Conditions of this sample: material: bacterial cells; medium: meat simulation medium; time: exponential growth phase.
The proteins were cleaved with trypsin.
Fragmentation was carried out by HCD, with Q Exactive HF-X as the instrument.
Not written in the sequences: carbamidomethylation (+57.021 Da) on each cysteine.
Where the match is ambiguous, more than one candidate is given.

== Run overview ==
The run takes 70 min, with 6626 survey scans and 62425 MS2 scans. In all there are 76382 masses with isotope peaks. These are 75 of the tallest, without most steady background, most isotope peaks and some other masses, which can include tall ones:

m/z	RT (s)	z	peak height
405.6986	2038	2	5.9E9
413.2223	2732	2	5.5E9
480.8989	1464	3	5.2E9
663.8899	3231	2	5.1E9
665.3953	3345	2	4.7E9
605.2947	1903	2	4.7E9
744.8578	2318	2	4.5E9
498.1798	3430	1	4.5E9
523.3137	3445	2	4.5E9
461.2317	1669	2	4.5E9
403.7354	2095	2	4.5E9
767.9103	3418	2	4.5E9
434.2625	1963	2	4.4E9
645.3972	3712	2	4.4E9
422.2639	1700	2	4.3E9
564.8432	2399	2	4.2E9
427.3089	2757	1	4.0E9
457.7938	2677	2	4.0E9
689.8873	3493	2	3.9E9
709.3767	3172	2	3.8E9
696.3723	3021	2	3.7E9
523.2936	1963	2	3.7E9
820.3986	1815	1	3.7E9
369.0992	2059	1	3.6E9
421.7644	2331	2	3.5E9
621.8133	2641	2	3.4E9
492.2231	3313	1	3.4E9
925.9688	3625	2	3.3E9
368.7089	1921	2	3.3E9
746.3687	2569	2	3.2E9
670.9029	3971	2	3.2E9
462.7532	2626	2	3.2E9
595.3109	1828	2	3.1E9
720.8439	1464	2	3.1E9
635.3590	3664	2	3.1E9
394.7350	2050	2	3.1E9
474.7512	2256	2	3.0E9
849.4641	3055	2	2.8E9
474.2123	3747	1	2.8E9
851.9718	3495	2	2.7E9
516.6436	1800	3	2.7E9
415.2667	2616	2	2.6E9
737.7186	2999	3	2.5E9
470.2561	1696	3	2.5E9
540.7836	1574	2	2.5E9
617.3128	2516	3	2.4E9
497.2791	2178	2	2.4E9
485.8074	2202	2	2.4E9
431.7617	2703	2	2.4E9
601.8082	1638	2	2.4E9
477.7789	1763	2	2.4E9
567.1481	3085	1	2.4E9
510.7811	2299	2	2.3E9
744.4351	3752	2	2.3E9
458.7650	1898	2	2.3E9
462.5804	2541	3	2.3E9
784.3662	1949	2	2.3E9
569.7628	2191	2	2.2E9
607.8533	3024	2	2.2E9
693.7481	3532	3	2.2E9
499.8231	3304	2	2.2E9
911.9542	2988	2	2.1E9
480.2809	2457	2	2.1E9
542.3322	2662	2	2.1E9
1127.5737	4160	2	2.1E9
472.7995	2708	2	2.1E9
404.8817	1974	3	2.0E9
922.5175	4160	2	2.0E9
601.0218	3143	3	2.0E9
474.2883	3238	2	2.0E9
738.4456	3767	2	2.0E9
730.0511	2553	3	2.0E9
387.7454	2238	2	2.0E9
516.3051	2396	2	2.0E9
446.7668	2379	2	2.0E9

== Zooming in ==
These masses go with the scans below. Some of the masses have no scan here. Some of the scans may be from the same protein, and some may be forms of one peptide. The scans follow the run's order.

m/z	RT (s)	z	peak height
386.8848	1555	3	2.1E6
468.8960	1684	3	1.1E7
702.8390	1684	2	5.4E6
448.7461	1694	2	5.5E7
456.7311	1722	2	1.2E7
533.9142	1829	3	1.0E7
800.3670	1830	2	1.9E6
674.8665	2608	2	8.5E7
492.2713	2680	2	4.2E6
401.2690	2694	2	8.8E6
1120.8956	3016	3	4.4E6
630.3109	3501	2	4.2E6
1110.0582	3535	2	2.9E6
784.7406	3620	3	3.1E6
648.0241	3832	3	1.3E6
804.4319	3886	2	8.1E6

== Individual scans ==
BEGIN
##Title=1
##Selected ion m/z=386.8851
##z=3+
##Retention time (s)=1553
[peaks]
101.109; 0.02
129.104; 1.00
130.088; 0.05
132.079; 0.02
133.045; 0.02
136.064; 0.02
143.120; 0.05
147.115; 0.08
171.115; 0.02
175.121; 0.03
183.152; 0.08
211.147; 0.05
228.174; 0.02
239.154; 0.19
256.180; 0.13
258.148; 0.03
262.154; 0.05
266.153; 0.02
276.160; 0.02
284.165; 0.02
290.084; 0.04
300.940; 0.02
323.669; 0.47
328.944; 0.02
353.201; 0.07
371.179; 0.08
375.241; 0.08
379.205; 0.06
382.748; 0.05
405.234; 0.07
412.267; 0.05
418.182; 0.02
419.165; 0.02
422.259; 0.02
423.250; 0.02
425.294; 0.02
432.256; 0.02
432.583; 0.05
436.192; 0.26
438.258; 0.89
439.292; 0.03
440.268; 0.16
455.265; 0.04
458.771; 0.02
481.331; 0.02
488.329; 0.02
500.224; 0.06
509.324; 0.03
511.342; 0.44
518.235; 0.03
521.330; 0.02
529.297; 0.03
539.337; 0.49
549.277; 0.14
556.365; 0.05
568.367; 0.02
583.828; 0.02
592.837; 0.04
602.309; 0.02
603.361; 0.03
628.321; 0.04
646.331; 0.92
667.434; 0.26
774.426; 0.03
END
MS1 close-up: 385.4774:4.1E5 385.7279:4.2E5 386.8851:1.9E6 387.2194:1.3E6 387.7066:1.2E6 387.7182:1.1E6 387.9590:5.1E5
Assignment: NQANKDIISR
Certainty: 90%
Peaks accounted for:
- imm(K), 101.109
- y1, 175.121
- y2, 262.154
- y3, 375.241
- y7 2+, 423.250
- y8 2+, 458.771
- y4, 488.329
- y5, 603.361

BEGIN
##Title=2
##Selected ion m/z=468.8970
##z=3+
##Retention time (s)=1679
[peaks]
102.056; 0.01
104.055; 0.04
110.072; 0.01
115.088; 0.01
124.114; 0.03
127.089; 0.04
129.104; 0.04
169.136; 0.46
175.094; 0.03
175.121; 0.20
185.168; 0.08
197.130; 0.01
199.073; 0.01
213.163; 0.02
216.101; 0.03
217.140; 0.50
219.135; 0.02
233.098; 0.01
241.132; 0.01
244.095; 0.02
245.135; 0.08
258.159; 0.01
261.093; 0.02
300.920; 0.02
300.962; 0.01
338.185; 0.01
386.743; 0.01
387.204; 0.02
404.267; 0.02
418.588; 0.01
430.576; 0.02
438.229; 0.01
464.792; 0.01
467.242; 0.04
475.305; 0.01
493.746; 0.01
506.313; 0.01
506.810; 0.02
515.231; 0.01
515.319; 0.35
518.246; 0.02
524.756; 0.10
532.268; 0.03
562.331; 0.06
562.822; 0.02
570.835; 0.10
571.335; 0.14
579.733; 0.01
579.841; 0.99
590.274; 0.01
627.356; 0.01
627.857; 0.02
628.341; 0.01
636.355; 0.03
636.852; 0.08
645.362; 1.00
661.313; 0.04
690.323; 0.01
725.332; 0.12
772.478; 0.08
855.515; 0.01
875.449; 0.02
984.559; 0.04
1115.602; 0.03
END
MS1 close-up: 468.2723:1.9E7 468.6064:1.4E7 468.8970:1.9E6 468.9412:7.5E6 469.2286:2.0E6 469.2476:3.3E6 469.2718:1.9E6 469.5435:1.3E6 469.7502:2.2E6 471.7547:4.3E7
Assignment: NETGQTIEGHYR
Certainty: 90%
Peaks accounted for:
- imm(E), 102.056
- imm(H), 110.072
- y1, 175.121
- a2, 216.101
- b2, 244.095
- y2, 338.185
- y7 2+, 438.229
- y8-NH3 2+, 493.746
- y4, 532.268
- y5, 661.313
- y7, 875.449

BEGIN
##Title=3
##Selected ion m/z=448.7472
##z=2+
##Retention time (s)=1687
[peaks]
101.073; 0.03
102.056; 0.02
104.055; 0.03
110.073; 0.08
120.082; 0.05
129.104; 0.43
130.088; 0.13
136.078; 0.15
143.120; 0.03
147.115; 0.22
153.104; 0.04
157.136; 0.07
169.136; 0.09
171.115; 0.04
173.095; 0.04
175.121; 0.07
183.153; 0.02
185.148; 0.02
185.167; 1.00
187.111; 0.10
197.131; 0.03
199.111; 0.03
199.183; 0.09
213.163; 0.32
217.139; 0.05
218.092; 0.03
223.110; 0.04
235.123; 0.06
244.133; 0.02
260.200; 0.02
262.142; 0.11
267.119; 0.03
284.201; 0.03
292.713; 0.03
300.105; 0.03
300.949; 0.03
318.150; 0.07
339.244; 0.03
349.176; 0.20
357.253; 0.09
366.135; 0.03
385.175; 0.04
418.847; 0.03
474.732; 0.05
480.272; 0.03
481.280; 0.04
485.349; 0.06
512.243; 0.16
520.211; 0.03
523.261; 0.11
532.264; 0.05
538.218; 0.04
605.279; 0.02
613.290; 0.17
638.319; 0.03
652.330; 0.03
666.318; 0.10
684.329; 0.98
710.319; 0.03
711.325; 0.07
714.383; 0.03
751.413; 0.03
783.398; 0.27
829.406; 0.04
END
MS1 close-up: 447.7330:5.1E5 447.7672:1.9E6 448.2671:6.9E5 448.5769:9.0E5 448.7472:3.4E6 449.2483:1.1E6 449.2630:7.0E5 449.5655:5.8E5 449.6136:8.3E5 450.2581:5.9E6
Assignment: IVATYSDK
Certainty: 99%
Peaks accounted for:
- y1-H2O, 129.104
- y1-NH3, 130.088
- imm(Y), 136.078
- int VA-CO, 143.120
- y1, 147.115
- int VA, 171.115
- int AT, 173.095
- a2, 185.167
- b2, 213.163
- y2-H2O, 244.133
- y2, 262.142
- b3, 284.201
- y3, 349.176
- int YSD, 366.135
- y4, 512.243
- y5, 613.290
- y6-H2O, 666.318
- y6, 684.329
- y7, 783.398

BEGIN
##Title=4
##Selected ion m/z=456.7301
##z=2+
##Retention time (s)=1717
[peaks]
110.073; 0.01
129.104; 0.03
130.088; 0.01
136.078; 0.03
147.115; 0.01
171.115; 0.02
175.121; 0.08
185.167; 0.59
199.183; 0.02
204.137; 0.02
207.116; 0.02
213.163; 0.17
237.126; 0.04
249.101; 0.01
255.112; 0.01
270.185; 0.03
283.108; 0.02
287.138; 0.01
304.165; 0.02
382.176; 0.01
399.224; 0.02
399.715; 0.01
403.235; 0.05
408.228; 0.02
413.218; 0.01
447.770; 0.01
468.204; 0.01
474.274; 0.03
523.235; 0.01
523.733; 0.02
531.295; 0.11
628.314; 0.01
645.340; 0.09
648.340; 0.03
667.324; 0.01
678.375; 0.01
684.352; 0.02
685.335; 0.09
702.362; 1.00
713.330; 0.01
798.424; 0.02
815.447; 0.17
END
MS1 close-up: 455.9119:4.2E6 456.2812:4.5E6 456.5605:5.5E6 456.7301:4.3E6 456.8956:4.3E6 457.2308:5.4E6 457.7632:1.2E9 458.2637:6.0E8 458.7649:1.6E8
Assignment: TYASDSIR
Certainty: 90%
Peaks accounted for:
- imm(Y), 136.078
- y1, 175.121
- a2, 237.126
- y6, 648.340

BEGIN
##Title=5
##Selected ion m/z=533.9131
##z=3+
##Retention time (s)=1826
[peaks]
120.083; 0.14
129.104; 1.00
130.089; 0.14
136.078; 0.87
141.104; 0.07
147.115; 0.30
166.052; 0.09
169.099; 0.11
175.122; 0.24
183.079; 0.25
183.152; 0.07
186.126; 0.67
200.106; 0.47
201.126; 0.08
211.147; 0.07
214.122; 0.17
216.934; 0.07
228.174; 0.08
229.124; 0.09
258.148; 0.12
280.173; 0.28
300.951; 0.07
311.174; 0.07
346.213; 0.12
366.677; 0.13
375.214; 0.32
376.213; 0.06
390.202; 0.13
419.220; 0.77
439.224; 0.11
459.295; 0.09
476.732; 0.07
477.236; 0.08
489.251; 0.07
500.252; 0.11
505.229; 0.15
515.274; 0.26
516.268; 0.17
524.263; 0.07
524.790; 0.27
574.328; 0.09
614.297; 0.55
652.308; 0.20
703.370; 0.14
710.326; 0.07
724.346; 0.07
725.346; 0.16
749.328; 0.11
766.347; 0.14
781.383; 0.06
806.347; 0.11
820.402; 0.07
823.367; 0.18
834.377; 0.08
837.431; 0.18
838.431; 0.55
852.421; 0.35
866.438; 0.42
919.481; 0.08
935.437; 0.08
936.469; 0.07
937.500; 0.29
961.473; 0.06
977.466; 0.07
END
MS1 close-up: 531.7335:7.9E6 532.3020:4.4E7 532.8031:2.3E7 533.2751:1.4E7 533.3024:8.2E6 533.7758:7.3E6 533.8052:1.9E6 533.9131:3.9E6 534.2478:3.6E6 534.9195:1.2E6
Assignment: VRDENYGNFDNEK
Certainty: 99%
Peaks accounted for:
- imm(F), 120.083
- y1-H2O, 129.104
- y1-NH3, 130.089
- imm(Y), 136.078
- y1, 147.115
- y2-H2O, 258.148
- y3, 390.202
- b4, 500.252
- y4, 505.229
- b5, 614.297
- y5, 652.308
- y6, 766.347
- y7-NH3, 806.347
- y7, 823.367
- b7, 834.377

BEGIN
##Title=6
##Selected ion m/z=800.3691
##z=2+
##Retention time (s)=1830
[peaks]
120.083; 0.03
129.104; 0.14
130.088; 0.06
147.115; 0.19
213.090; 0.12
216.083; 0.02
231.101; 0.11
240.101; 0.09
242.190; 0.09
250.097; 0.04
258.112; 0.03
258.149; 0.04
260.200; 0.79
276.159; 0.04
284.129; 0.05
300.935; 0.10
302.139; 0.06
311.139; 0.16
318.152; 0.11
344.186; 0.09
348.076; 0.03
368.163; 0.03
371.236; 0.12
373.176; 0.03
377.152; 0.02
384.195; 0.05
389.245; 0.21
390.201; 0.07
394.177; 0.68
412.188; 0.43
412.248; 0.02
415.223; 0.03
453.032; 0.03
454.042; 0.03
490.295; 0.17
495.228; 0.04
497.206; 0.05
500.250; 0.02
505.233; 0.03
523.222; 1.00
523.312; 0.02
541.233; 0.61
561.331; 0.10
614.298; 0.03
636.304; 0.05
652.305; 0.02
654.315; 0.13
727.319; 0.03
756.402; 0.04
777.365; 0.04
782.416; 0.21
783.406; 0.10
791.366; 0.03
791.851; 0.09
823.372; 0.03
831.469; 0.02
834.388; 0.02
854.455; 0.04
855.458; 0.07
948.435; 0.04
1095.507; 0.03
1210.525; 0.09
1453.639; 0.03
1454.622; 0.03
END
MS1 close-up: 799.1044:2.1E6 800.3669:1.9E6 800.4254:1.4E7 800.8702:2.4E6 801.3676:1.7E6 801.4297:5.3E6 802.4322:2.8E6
The same neutral mass as scan 5, in a different charge state and at about the same time. Recurring here: that scan's b4, b5, b7, y1, y3, y4, y5 and y7.
Assignment: VRDENYGNFDNEK
Certainty: 99%
Peaks accounted for:
- imm(F), 120.083
- y1-H2O, 129.104
- y1-NH3, 130.088
- y1, 147.115
- y2-H2O, 258.149
- y2, 276.159
- y3-NH3, 373.176
- y3, 390.201
- y7 2+, 412.188
- b4, 500.250
- y4, 505.233
- b5, 614.298
- y5, 652.305
- b12 2+, 727.319
- b6, 777.365
- parent-H2O 2+, 791.366
- parent-NH3 2+, 791.851
- y7, 823.372
- b7, 834.388
- b8, 948.435
- b9, 1095.507
- b10, 1210.525
- b12, 1453.639

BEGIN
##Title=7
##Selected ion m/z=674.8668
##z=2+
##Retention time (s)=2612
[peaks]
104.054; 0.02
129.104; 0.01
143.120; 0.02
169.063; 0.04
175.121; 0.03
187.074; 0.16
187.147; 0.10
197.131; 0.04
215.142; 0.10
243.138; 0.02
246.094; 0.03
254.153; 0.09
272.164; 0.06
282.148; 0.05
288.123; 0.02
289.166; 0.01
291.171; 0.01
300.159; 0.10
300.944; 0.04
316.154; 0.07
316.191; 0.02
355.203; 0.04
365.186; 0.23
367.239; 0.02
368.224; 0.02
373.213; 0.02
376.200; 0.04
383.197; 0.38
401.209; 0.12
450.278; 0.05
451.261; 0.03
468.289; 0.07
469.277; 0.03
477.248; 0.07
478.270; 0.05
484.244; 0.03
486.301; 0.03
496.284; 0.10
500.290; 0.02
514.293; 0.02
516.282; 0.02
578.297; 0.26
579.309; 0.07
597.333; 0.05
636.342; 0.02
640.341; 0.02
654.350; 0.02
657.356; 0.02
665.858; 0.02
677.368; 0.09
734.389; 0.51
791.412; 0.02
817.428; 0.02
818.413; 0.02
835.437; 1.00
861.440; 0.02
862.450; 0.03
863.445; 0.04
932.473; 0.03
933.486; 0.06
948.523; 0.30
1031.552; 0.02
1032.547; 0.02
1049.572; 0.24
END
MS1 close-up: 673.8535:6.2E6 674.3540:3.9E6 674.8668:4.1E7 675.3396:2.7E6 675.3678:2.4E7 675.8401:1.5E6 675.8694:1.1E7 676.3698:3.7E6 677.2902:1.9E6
Assignment: EGLTITGVTTSNR
Certainty: 99%
Peaks accounted for:
- b2-H2O, 169.063
- y1, 175.121
- b2, 187.074
- int LT-CO, 187.147
- int LT-H2O, 197.131
- int LT, 215.142
- a3, 272.164
- b3-H2O, 282.148
- y2, 289.166
- b3, 300.159
- int TIT, 316.191
- a4, 373.213
- y3, 376.200
- b4-H2O, 383.197
- b4, 401.209
- y4, 477.248
- a5, 486.301
- b5-H2O, 496.284
- b5, 514.293
- y10-H2O 2+, 516.282
- y5, 578.297
- b6-H2O, 597.333
- b7-H2O, 654.350
- parent-H2O 2+, 665.858
- y6, 677.368
- y7, 734.389
- y8-H2O, 817.428
- y8-NH3, 818.413
- y8, 835.437
- y9, 948.523
- y10-H2O, 1031.552
- y10-NH3, 1032.547
- y10, 1049.572

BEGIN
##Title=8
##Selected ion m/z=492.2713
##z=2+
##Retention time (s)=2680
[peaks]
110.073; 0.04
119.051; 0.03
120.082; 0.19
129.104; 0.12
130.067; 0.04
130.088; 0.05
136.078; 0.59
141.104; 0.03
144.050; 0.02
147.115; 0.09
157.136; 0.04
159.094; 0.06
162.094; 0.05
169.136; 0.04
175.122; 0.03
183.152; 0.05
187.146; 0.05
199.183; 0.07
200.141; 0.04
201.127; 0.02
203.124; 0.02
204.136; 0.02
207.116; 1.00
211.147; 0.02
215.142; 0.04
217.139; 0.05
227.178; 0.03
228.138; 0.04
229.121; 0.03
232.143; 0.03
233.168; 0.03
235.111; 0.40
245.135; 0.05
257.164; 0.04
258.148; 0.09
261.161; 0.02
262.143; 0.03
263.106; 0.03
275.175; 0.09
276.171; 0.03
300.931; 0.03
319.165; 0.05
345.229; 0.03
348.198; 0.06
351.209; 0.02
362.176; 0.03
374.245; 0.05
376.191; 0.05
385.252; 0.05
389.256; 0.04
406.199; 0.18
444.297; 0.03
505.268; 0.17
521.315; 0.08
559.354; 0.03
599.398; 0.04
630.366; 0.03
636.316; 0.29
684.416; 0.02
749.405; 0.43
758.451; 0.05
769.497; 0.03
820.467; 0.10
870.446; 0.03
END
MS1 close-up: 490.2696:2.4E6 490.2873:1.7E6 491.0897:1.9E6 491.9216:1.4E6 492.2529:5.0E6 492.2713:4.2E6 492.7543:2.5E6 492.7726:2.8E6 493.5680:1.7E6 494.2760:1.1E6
Assignment: YAIDFVQK
Certainty: 99%
Peaks accounted for:
- imm(F), 120.082
- y1-H2O, 129.104
- y1-NH3, 130.088
- imm(Y), 136.078
- y1, 147.115
- int VQ-CO, 200.141
- int ID-CO, 201.127
- a2, 207.116
- int VQ, 228.138
- int ID, 229.121
- b2, 235.111
- y2-H2O, 257.164
- y2-NH3, 258.148
- y4 2+, 261.161
- int DF, 263.106
- y2, 275.175
- b3, 348.198
- int DFV, 362.176
- y3, 374.245
- int IDF, 376.191
- y4, 521.315
- y7, 820.467

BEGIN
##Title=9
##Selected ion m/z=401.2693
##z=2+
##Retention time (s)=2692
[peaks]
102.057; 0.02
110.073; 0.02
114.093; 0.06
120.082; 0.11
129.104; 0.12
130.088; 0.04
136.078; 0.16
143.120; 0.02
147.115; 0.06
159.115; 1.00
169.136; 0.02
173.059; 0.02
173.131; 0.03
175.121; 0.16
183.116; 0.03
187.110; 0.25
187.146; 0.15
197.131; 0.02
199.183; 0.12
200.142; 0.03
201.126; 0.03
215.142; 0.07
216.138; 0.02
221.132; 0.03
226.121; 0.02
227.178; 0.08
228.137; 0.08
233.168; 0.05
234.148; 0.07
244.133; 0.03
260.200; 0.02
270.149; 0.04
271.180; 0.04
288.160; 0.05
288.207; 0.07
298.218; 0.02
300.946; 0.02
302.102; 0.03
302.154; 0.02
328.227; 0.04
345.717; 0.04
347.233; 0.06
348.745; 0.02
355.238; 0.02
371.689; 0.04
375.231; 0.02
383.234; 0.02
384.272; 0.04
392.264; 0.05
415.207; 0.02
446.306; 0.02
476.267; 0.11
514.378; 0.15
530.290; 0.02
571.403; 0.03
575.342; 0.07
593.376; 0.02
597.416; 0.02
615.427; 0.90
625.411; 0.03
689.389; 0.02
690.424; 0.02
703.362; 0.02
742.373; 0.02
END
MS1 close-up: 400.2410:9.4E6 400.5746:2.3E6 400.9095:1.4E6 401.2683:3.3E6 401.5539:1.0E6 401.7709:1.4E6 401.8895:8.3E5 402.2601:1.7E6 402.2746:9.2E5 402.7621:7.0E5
Assignment: SVTILIR
Certainty: 80%
Peaks accounted for:
- a2, 159.115
- int VT-CO, 173.131
- y1, 175.121
- int VT-H2O, 183.116
- b2, 187.110
- int TI-CO, 187.146
- int TI-H2O, 197.131
- int IL-CO, 199.183
- int VT, 201.126
- int TI, 215.142
- int IL, 227.178
- b3-H2O, 270.149
- y2-NH3, 271.180
- b3, 288.160
- y2, 288.207
- int TIL, 328.227
- y6-H2O 2+, 348.745
- b4-H2O, 383.234
- parent-H2O 2+, 392.264
- y4, 514.378
- y5-H2O, 597.416
- y5, 615.427

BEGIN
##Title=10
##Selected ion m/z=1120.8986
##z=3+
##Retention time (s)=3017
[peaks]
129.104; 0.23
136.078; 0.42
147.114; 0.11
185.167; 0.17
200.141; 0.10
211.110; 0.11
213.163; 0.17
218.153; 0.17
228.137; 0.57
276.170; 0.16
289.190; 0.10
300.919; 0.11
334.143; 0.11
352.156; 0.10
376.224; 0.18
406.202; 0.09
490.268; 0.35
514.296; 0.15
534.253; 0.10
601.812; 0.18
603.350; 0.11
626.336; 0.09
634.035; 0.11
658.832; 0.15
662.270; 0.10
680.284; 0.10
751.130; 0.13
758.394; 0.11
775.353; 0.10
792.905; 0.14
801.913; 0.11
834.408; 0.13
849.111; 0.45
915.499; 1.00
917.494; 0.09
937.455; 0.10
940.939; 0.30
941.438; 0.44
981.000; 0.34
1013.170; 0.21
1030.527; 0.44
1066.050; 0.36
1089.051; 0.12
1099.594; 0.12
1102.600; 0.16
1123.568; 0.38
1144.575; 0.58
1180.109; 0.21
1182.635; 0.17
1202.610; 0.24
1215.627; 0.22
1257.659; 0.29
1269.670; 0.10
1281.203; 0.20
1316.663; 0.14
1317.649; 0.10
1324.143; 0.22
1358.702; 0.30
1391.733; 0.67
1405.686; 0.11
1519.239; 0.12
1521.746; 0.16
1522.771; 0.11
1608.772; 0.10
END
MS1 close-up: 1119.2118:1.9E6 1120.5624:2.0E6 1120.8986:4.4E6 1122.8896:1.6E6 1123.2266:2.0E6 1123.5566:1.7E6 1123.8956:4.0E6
Assignment: IVETAKPNSLESYTSMSYTLNDPNTLNSAAK selected as M+1
Certainty: 99%
Peaks accounted for:
- y1-H2O, 129.104
- imm(Y), 136.078
- y1, 147.114
- a2, 185.167
- y2-H2O, 200.141
- b2, 213.163
- y2, 218.153
- y3, 289.190
- int SYT-H2O, 334.143
- int SYT, 352.156
- y4, 376.224
- y5, 490.268
- b5, 514.296
- y6, 603.350
- b12-H2O 2+, 626.336
- b14-H2O 2+, 758.394
- b15-H2O 2+, 801.913
- y9, 915.499
- y10, 1030.527
- y11, 1144.575
- b11, 1182.635
- y12, 1257.659
- b12, 1269.670
- y13, 1358.702
- y14, 1521.746

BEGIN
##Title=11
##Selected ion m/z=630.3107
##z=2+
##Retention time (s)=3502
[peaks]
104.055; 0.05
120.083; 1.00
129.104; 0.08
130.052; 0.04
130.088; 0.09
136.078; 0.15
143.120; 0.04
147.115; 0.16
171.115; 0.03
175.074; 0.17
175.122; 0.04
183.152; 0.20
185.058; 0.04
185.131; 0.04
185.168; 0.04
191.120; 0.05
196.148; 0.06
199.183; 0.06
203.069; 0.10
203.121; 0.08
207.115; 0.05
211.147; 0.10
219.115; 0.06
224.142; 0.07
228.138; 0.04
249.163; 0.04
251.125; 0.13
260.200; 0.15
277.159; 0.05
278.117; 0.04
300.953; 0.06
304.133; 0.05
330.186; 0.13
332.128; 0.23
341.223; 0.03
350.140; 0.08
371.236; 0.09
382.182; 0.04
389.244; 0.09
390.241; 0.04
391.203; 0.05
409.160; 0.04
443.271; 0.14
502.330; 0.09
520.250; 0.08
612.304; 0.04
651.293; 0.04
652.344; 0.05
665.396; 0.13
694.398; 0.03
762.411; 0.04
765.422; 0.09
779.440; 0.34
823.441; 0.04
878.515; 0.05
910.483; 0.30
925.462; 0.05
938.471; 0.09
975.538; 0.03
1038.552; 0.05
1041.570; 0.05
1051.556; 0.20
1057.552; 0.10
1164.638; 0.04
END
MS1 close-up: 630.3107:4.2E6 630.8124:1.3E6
Assignment: DSFMNYLEIK
Certainty: 99%
Peaks accounted for:
- imm(M), 104.055
- imm(F), 120.083
- y1-H2O, 129.104
- y1-NH3, 130.088
- imm(Y), 136.078
- y1, 147.115
- a2, 175.074
- b2-H2O, 185.058
- b2, 203.069
- int YL-CO, 249.163
- y2, 260.200
- int YL, 277.159
- int NY, 278.117
- b3-H2O, 332.128
- b3, 350.140
- y3-H2O, 371.236
- y3, 389.244
- int NYL, 391.203
- int MNY, 409.160
- y4, 502.330
- int NYLE, 520.250
- y5, 665.396
- y6-NH3, 762.411
- y6, 779.440
- y7, 910.483
- y8, 1057.552

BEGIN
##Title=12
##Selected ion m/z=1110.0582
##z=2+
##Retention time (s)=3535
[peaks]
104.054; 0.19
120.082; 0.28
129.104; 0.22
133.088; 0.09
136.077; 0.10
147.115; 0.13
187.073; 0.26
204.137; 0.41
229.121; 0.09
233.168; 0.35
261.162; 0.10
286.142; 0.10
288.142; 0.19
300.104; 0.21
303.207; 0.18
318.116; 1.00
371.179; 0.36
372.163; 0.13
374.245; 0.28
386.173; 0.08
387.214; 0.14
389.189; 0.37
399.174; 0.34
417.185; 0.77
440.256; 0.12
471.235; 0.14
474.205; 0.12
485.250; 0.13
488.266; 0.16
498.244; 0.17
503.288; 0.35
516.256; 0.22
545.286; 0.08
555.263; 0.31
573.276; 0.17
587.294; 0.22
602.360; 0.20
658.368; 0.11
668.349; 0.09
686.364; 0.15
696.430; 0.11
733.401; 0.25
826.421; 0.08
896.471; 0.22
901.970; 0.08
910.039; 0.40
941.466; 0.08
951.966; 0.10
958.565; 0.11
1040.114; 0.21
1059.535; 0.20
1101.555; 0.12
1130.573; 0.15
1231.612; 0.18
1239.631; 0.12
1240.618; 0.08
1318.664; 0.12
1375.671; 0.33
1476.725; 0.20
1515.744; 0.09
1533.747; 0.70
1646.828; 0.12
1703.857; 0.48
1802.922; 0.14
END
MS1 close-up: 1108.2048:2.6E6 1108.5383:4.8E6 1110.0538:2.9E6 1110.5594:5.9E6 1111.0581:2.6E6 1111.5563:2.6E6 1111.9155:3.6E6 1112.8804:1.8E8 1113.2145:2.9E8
Assignment: EGMVVGLGTGSTAYYMVEAVGK
Certainty: 99%
Peaks accounted for:
- imm(M), 104.054
- y1-H2O, 129.104
- imm(Y), 136.077
- y1, 147.115
- b2, 187.073
- y2, 204.137
- int VE, 229.121
- int GMV, 288.142
- b3-H2O, 300.104
- y3, 303.207
- b3, 318.116
- y4, 374.245
- int GMVV, 387.214
- a4, 389.189
- b4-H2O, 399.174
- b4, 417.185
- b5-H2O, 498.244
- y5, 503.288
- b5, 516.256
- a6, 545.286
- b6-H2O, 555.263
- b6, 573.276
- y6, 602.360
- a7, 658.368
- b7-H2O, 668.349
- b7, 686.364
- y7, 733.401
- b9-H2O, 826.421
- y8, 896.471
- y18 2+, 901.970
- y9, 1059.535
- y10, 1130.573
- y11, 1231.612
- y12, 1318.664
- y13, 1375.671
- y14, 1476.725
- y15-H2O, 1515.744
- y15, 1533.747
- y16, 1646.828
- y17, 1703.857
- y18, 1802.922

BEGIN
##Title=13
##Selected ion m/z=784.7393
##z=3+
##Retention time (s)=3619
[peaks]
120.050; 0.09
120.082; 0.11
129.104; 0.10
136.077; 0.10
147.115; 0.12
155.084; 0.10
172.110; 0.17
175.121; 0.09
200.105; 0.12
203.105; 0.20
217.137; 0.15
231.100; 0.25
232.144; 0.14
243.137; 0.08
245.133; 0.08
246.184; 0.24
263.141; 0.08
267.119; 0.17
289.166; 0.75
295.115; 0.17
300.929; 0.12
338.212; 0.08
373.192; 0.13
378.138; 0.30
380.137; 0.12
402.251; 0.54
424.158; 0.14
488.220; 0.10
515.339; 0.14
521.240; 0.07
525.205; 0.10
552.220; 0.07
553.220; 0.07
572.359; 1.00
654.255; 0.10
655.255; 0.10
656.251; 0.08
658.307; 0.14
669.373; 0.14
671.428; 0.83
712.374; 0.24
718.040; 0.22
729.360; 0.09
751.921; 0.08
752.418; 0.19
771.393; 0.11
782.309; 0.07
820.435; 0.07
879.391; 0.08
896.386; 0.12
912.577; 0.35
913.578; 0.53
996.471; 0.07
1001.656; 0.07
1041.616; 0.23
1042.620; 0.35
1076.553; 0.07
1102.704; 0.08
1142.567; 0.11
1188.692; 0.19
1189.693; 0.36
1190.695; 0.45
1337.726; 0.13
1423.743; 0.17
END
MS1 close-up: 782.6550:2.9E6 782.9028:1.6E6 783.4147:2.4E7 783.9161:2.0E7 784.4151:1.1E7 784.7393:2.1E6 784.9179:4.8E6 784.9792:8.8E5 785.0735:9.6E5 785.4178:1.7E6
Assignment: QAPFQDQLPAIEEIIHCDVK selected as M+1
Certainty: 90%
Peaks accounted for:
- imm(F), 120.082
- y1-H2O, 129.104
- y1, 147.115
- a2, 172.110
- b2, 200.105
- y2, 246.184
- y4, 521.240
- y5, 658.307
- y12 2+, 712.374
- y18 3+, 718.040
- y6, 771.393
- y18 2+, 1076.553
- y9, 1142.567
- y12, 1423.743

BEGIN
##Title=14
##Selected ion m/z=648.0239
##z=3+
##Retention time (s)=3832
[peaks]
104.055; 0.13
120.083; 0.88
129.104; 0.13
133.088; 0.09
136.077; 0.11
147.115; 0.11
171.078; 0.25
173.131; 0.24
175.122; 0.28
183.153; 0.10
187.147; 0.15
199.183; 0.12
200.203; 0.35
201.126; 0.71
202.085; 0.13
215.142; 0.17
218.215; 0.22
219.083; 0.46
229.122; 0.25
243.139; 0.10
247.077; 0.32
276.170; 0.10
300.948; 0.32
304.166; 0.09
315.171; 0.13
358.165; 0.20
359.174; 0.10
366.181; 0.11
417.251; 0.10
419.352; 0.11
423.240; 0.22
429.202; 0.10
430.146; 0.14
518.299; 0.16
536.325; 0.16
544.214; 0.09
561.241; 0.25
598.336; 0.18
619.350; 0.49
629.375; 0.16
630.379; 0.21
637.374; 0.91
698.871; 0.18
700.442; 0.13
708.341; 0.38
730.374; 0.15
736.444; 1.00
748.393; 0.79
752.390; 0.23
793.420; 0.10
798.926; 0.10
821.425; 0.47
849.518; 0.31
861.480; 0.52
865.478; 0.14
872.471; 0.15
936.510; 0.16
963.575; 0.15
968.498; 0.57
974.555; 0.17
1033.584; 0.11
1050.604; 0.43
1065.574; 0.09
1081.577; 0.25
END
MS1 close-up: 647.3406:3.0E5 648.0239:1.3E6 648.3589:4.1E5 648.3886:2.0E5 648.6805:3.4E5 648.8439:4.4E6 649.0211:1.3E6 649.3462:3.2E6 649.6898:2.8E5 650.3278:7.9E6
Assignment: DLHLNDIFLIETTIER
Certainty: 99%
Peaks accounted for:
- imm(F), 120.083
- y1, 175.122
- a2, 201.126
- b2, 229.122
- y2, 304.166
- b3, 366.181
- y3, 417.251
- y4, 518.299
- y5, 619.350
- b6, 708.341
- y6, 748.393
- b7, 821.425
- y7, 861.480
- b8, 968.498
- b9, 1081.577

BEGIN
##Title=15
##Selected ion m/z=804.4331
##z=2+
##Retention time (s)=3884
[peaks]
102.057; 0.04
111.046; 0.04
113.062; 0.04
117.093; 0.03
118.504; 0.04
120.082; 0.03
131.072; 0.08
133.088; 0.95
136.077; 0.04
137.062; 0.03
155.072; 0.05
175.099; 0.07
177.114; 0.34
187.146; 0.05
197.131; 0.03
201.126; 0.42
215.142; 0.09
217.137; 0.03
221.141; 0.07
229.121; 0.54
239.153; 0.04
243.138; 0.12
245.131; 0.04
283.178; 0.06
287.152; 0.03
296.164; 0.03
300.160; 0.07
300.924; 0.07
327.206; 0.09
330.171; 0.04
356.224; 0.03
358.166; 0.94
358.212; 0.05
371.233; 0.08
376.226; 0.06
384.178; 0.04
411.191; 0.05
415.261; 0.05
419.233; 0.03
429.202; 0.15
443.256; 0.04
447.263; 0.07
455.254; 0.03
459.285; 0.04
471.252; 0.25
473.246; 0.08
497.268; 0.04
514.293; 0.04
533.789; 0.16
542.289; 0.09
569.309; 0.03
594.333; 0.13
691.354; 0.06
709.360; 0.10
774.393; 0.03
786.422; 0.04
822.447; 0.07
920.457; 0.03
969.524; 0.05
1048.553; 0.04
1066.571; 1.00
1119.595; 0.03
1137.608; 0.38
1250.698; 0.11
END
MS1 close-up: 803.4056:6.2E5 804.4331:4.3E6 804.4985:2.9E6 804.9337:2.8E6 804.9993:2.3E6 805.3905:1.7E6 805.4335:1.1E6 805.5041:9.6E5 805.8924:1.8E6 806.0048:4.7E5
Assignment: DLEIAPFIDFATQK
Certainty: 99%
Peaks accounted for:
- imm(E), 102.057
- imm(F), 120.082
- a2, 201.126
- int LE-CO, 215.142
- int PF-CO, 217.137
- b2, 229.121
- int LE, 243.138
- int PF, 245.131
- a3, 330.171
- int LEI, 356.224
- b3, 358.166
- y3-H2O, 358.212
- y3, 376.226
- a4, 443.256
- y4, 447.263
- b4, 471.252
- int PFID, 473.246
- a5, 514.293
- y9 2+, 533.789
- b5, 542.289
- y10 2+, 569.309
- y5, 594.333
- y6-H2O, 691.354
- y6, 709.360
- y7, 822.447
- y8, 969.524
- y9-H2O, 1048.553
- y9, 1066.571
- y10-H2O, 1119.595
- y10, 1137.608
- y11, 1250.698

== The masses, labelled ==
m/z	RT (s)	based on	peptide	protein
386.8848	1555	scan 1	NQANKDIISR	Transglutaminase family protein (A0AAW9JTR6)
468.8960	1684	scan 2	NETGQTIEGHYR	Transglutaminase family protein (A0AAW9JTR6)
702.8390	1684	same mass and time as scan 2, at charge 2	NETGQTIEGHYR	Transglutaminase family protein (A0AAW9JTR6)
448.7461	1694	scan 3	IVATYSDK	rpiA
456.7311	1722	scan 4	TYASDSIR	Transglutaminase family protein (A0AAW9JTR6)
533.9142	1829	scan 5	VRDENYGNFDNEK	Transglutaminase family protein (A0AAW9JTR6)
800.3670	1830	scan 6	VRDENYGNFDNEK	Transglutaminase family protein (A0AAW9JTR6)
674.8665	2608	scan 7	EGLTITGVTTSNR	rpiA
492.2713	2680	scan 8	YAIDFVQK	Transglutaminase family protein (A0AAW9JTR6)
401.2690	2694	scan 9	SVTILIR (uncertain)	Transglutaminase family protein (A0AAW9JTR6), if the peptide is right
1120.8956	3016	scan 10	IVETAKPNSLESYTSMSYTLNDPNTLNSAAK selected as M+1	Transglutaminase family protein (A0AAW9JTR6)
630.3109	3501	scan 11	DSFMNYLEIK	Transglutaminase family protein (A0AAW9JTR6)
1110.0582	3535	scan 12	EGMVVGLGTGSTAYYMVEAVGK	rpiA
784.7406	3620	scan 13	QAPFQDQLPAIEEIIHCDVK selected as M+1	Transglutaminase family protein (A0AAW9JTR6)
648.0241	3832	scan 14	DLHLNDIFLIETTIER	Transglutaminase family protein (A0AAW9JTR6)
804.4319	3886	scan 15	DLEIAPFIDFATQK	Transglutaminase family protein (A0AAW9JTR6)

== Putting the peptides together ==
- Scans 1, 2, 4, 5, 6, 8, 10, 11, 13, 14 and 15: 10 peptides of Transglutaminase family protein (RAK27_00225, A0AAW9JTR6). These scans cover residues 50-80, 119-131, 139-162, 188-199, 236-249, 293-300, 404-413, 421-440 and 466-475 of its 666 residues. Scan 9 may belong here too.
- Scans 3, 7 and 12: 3 peptides of Ribose-5-phosphate isomerase A (rpiA, A0AAW9K5K0). These scans cover residues 17-38, 42-54 and 104-111 of its 223 residues.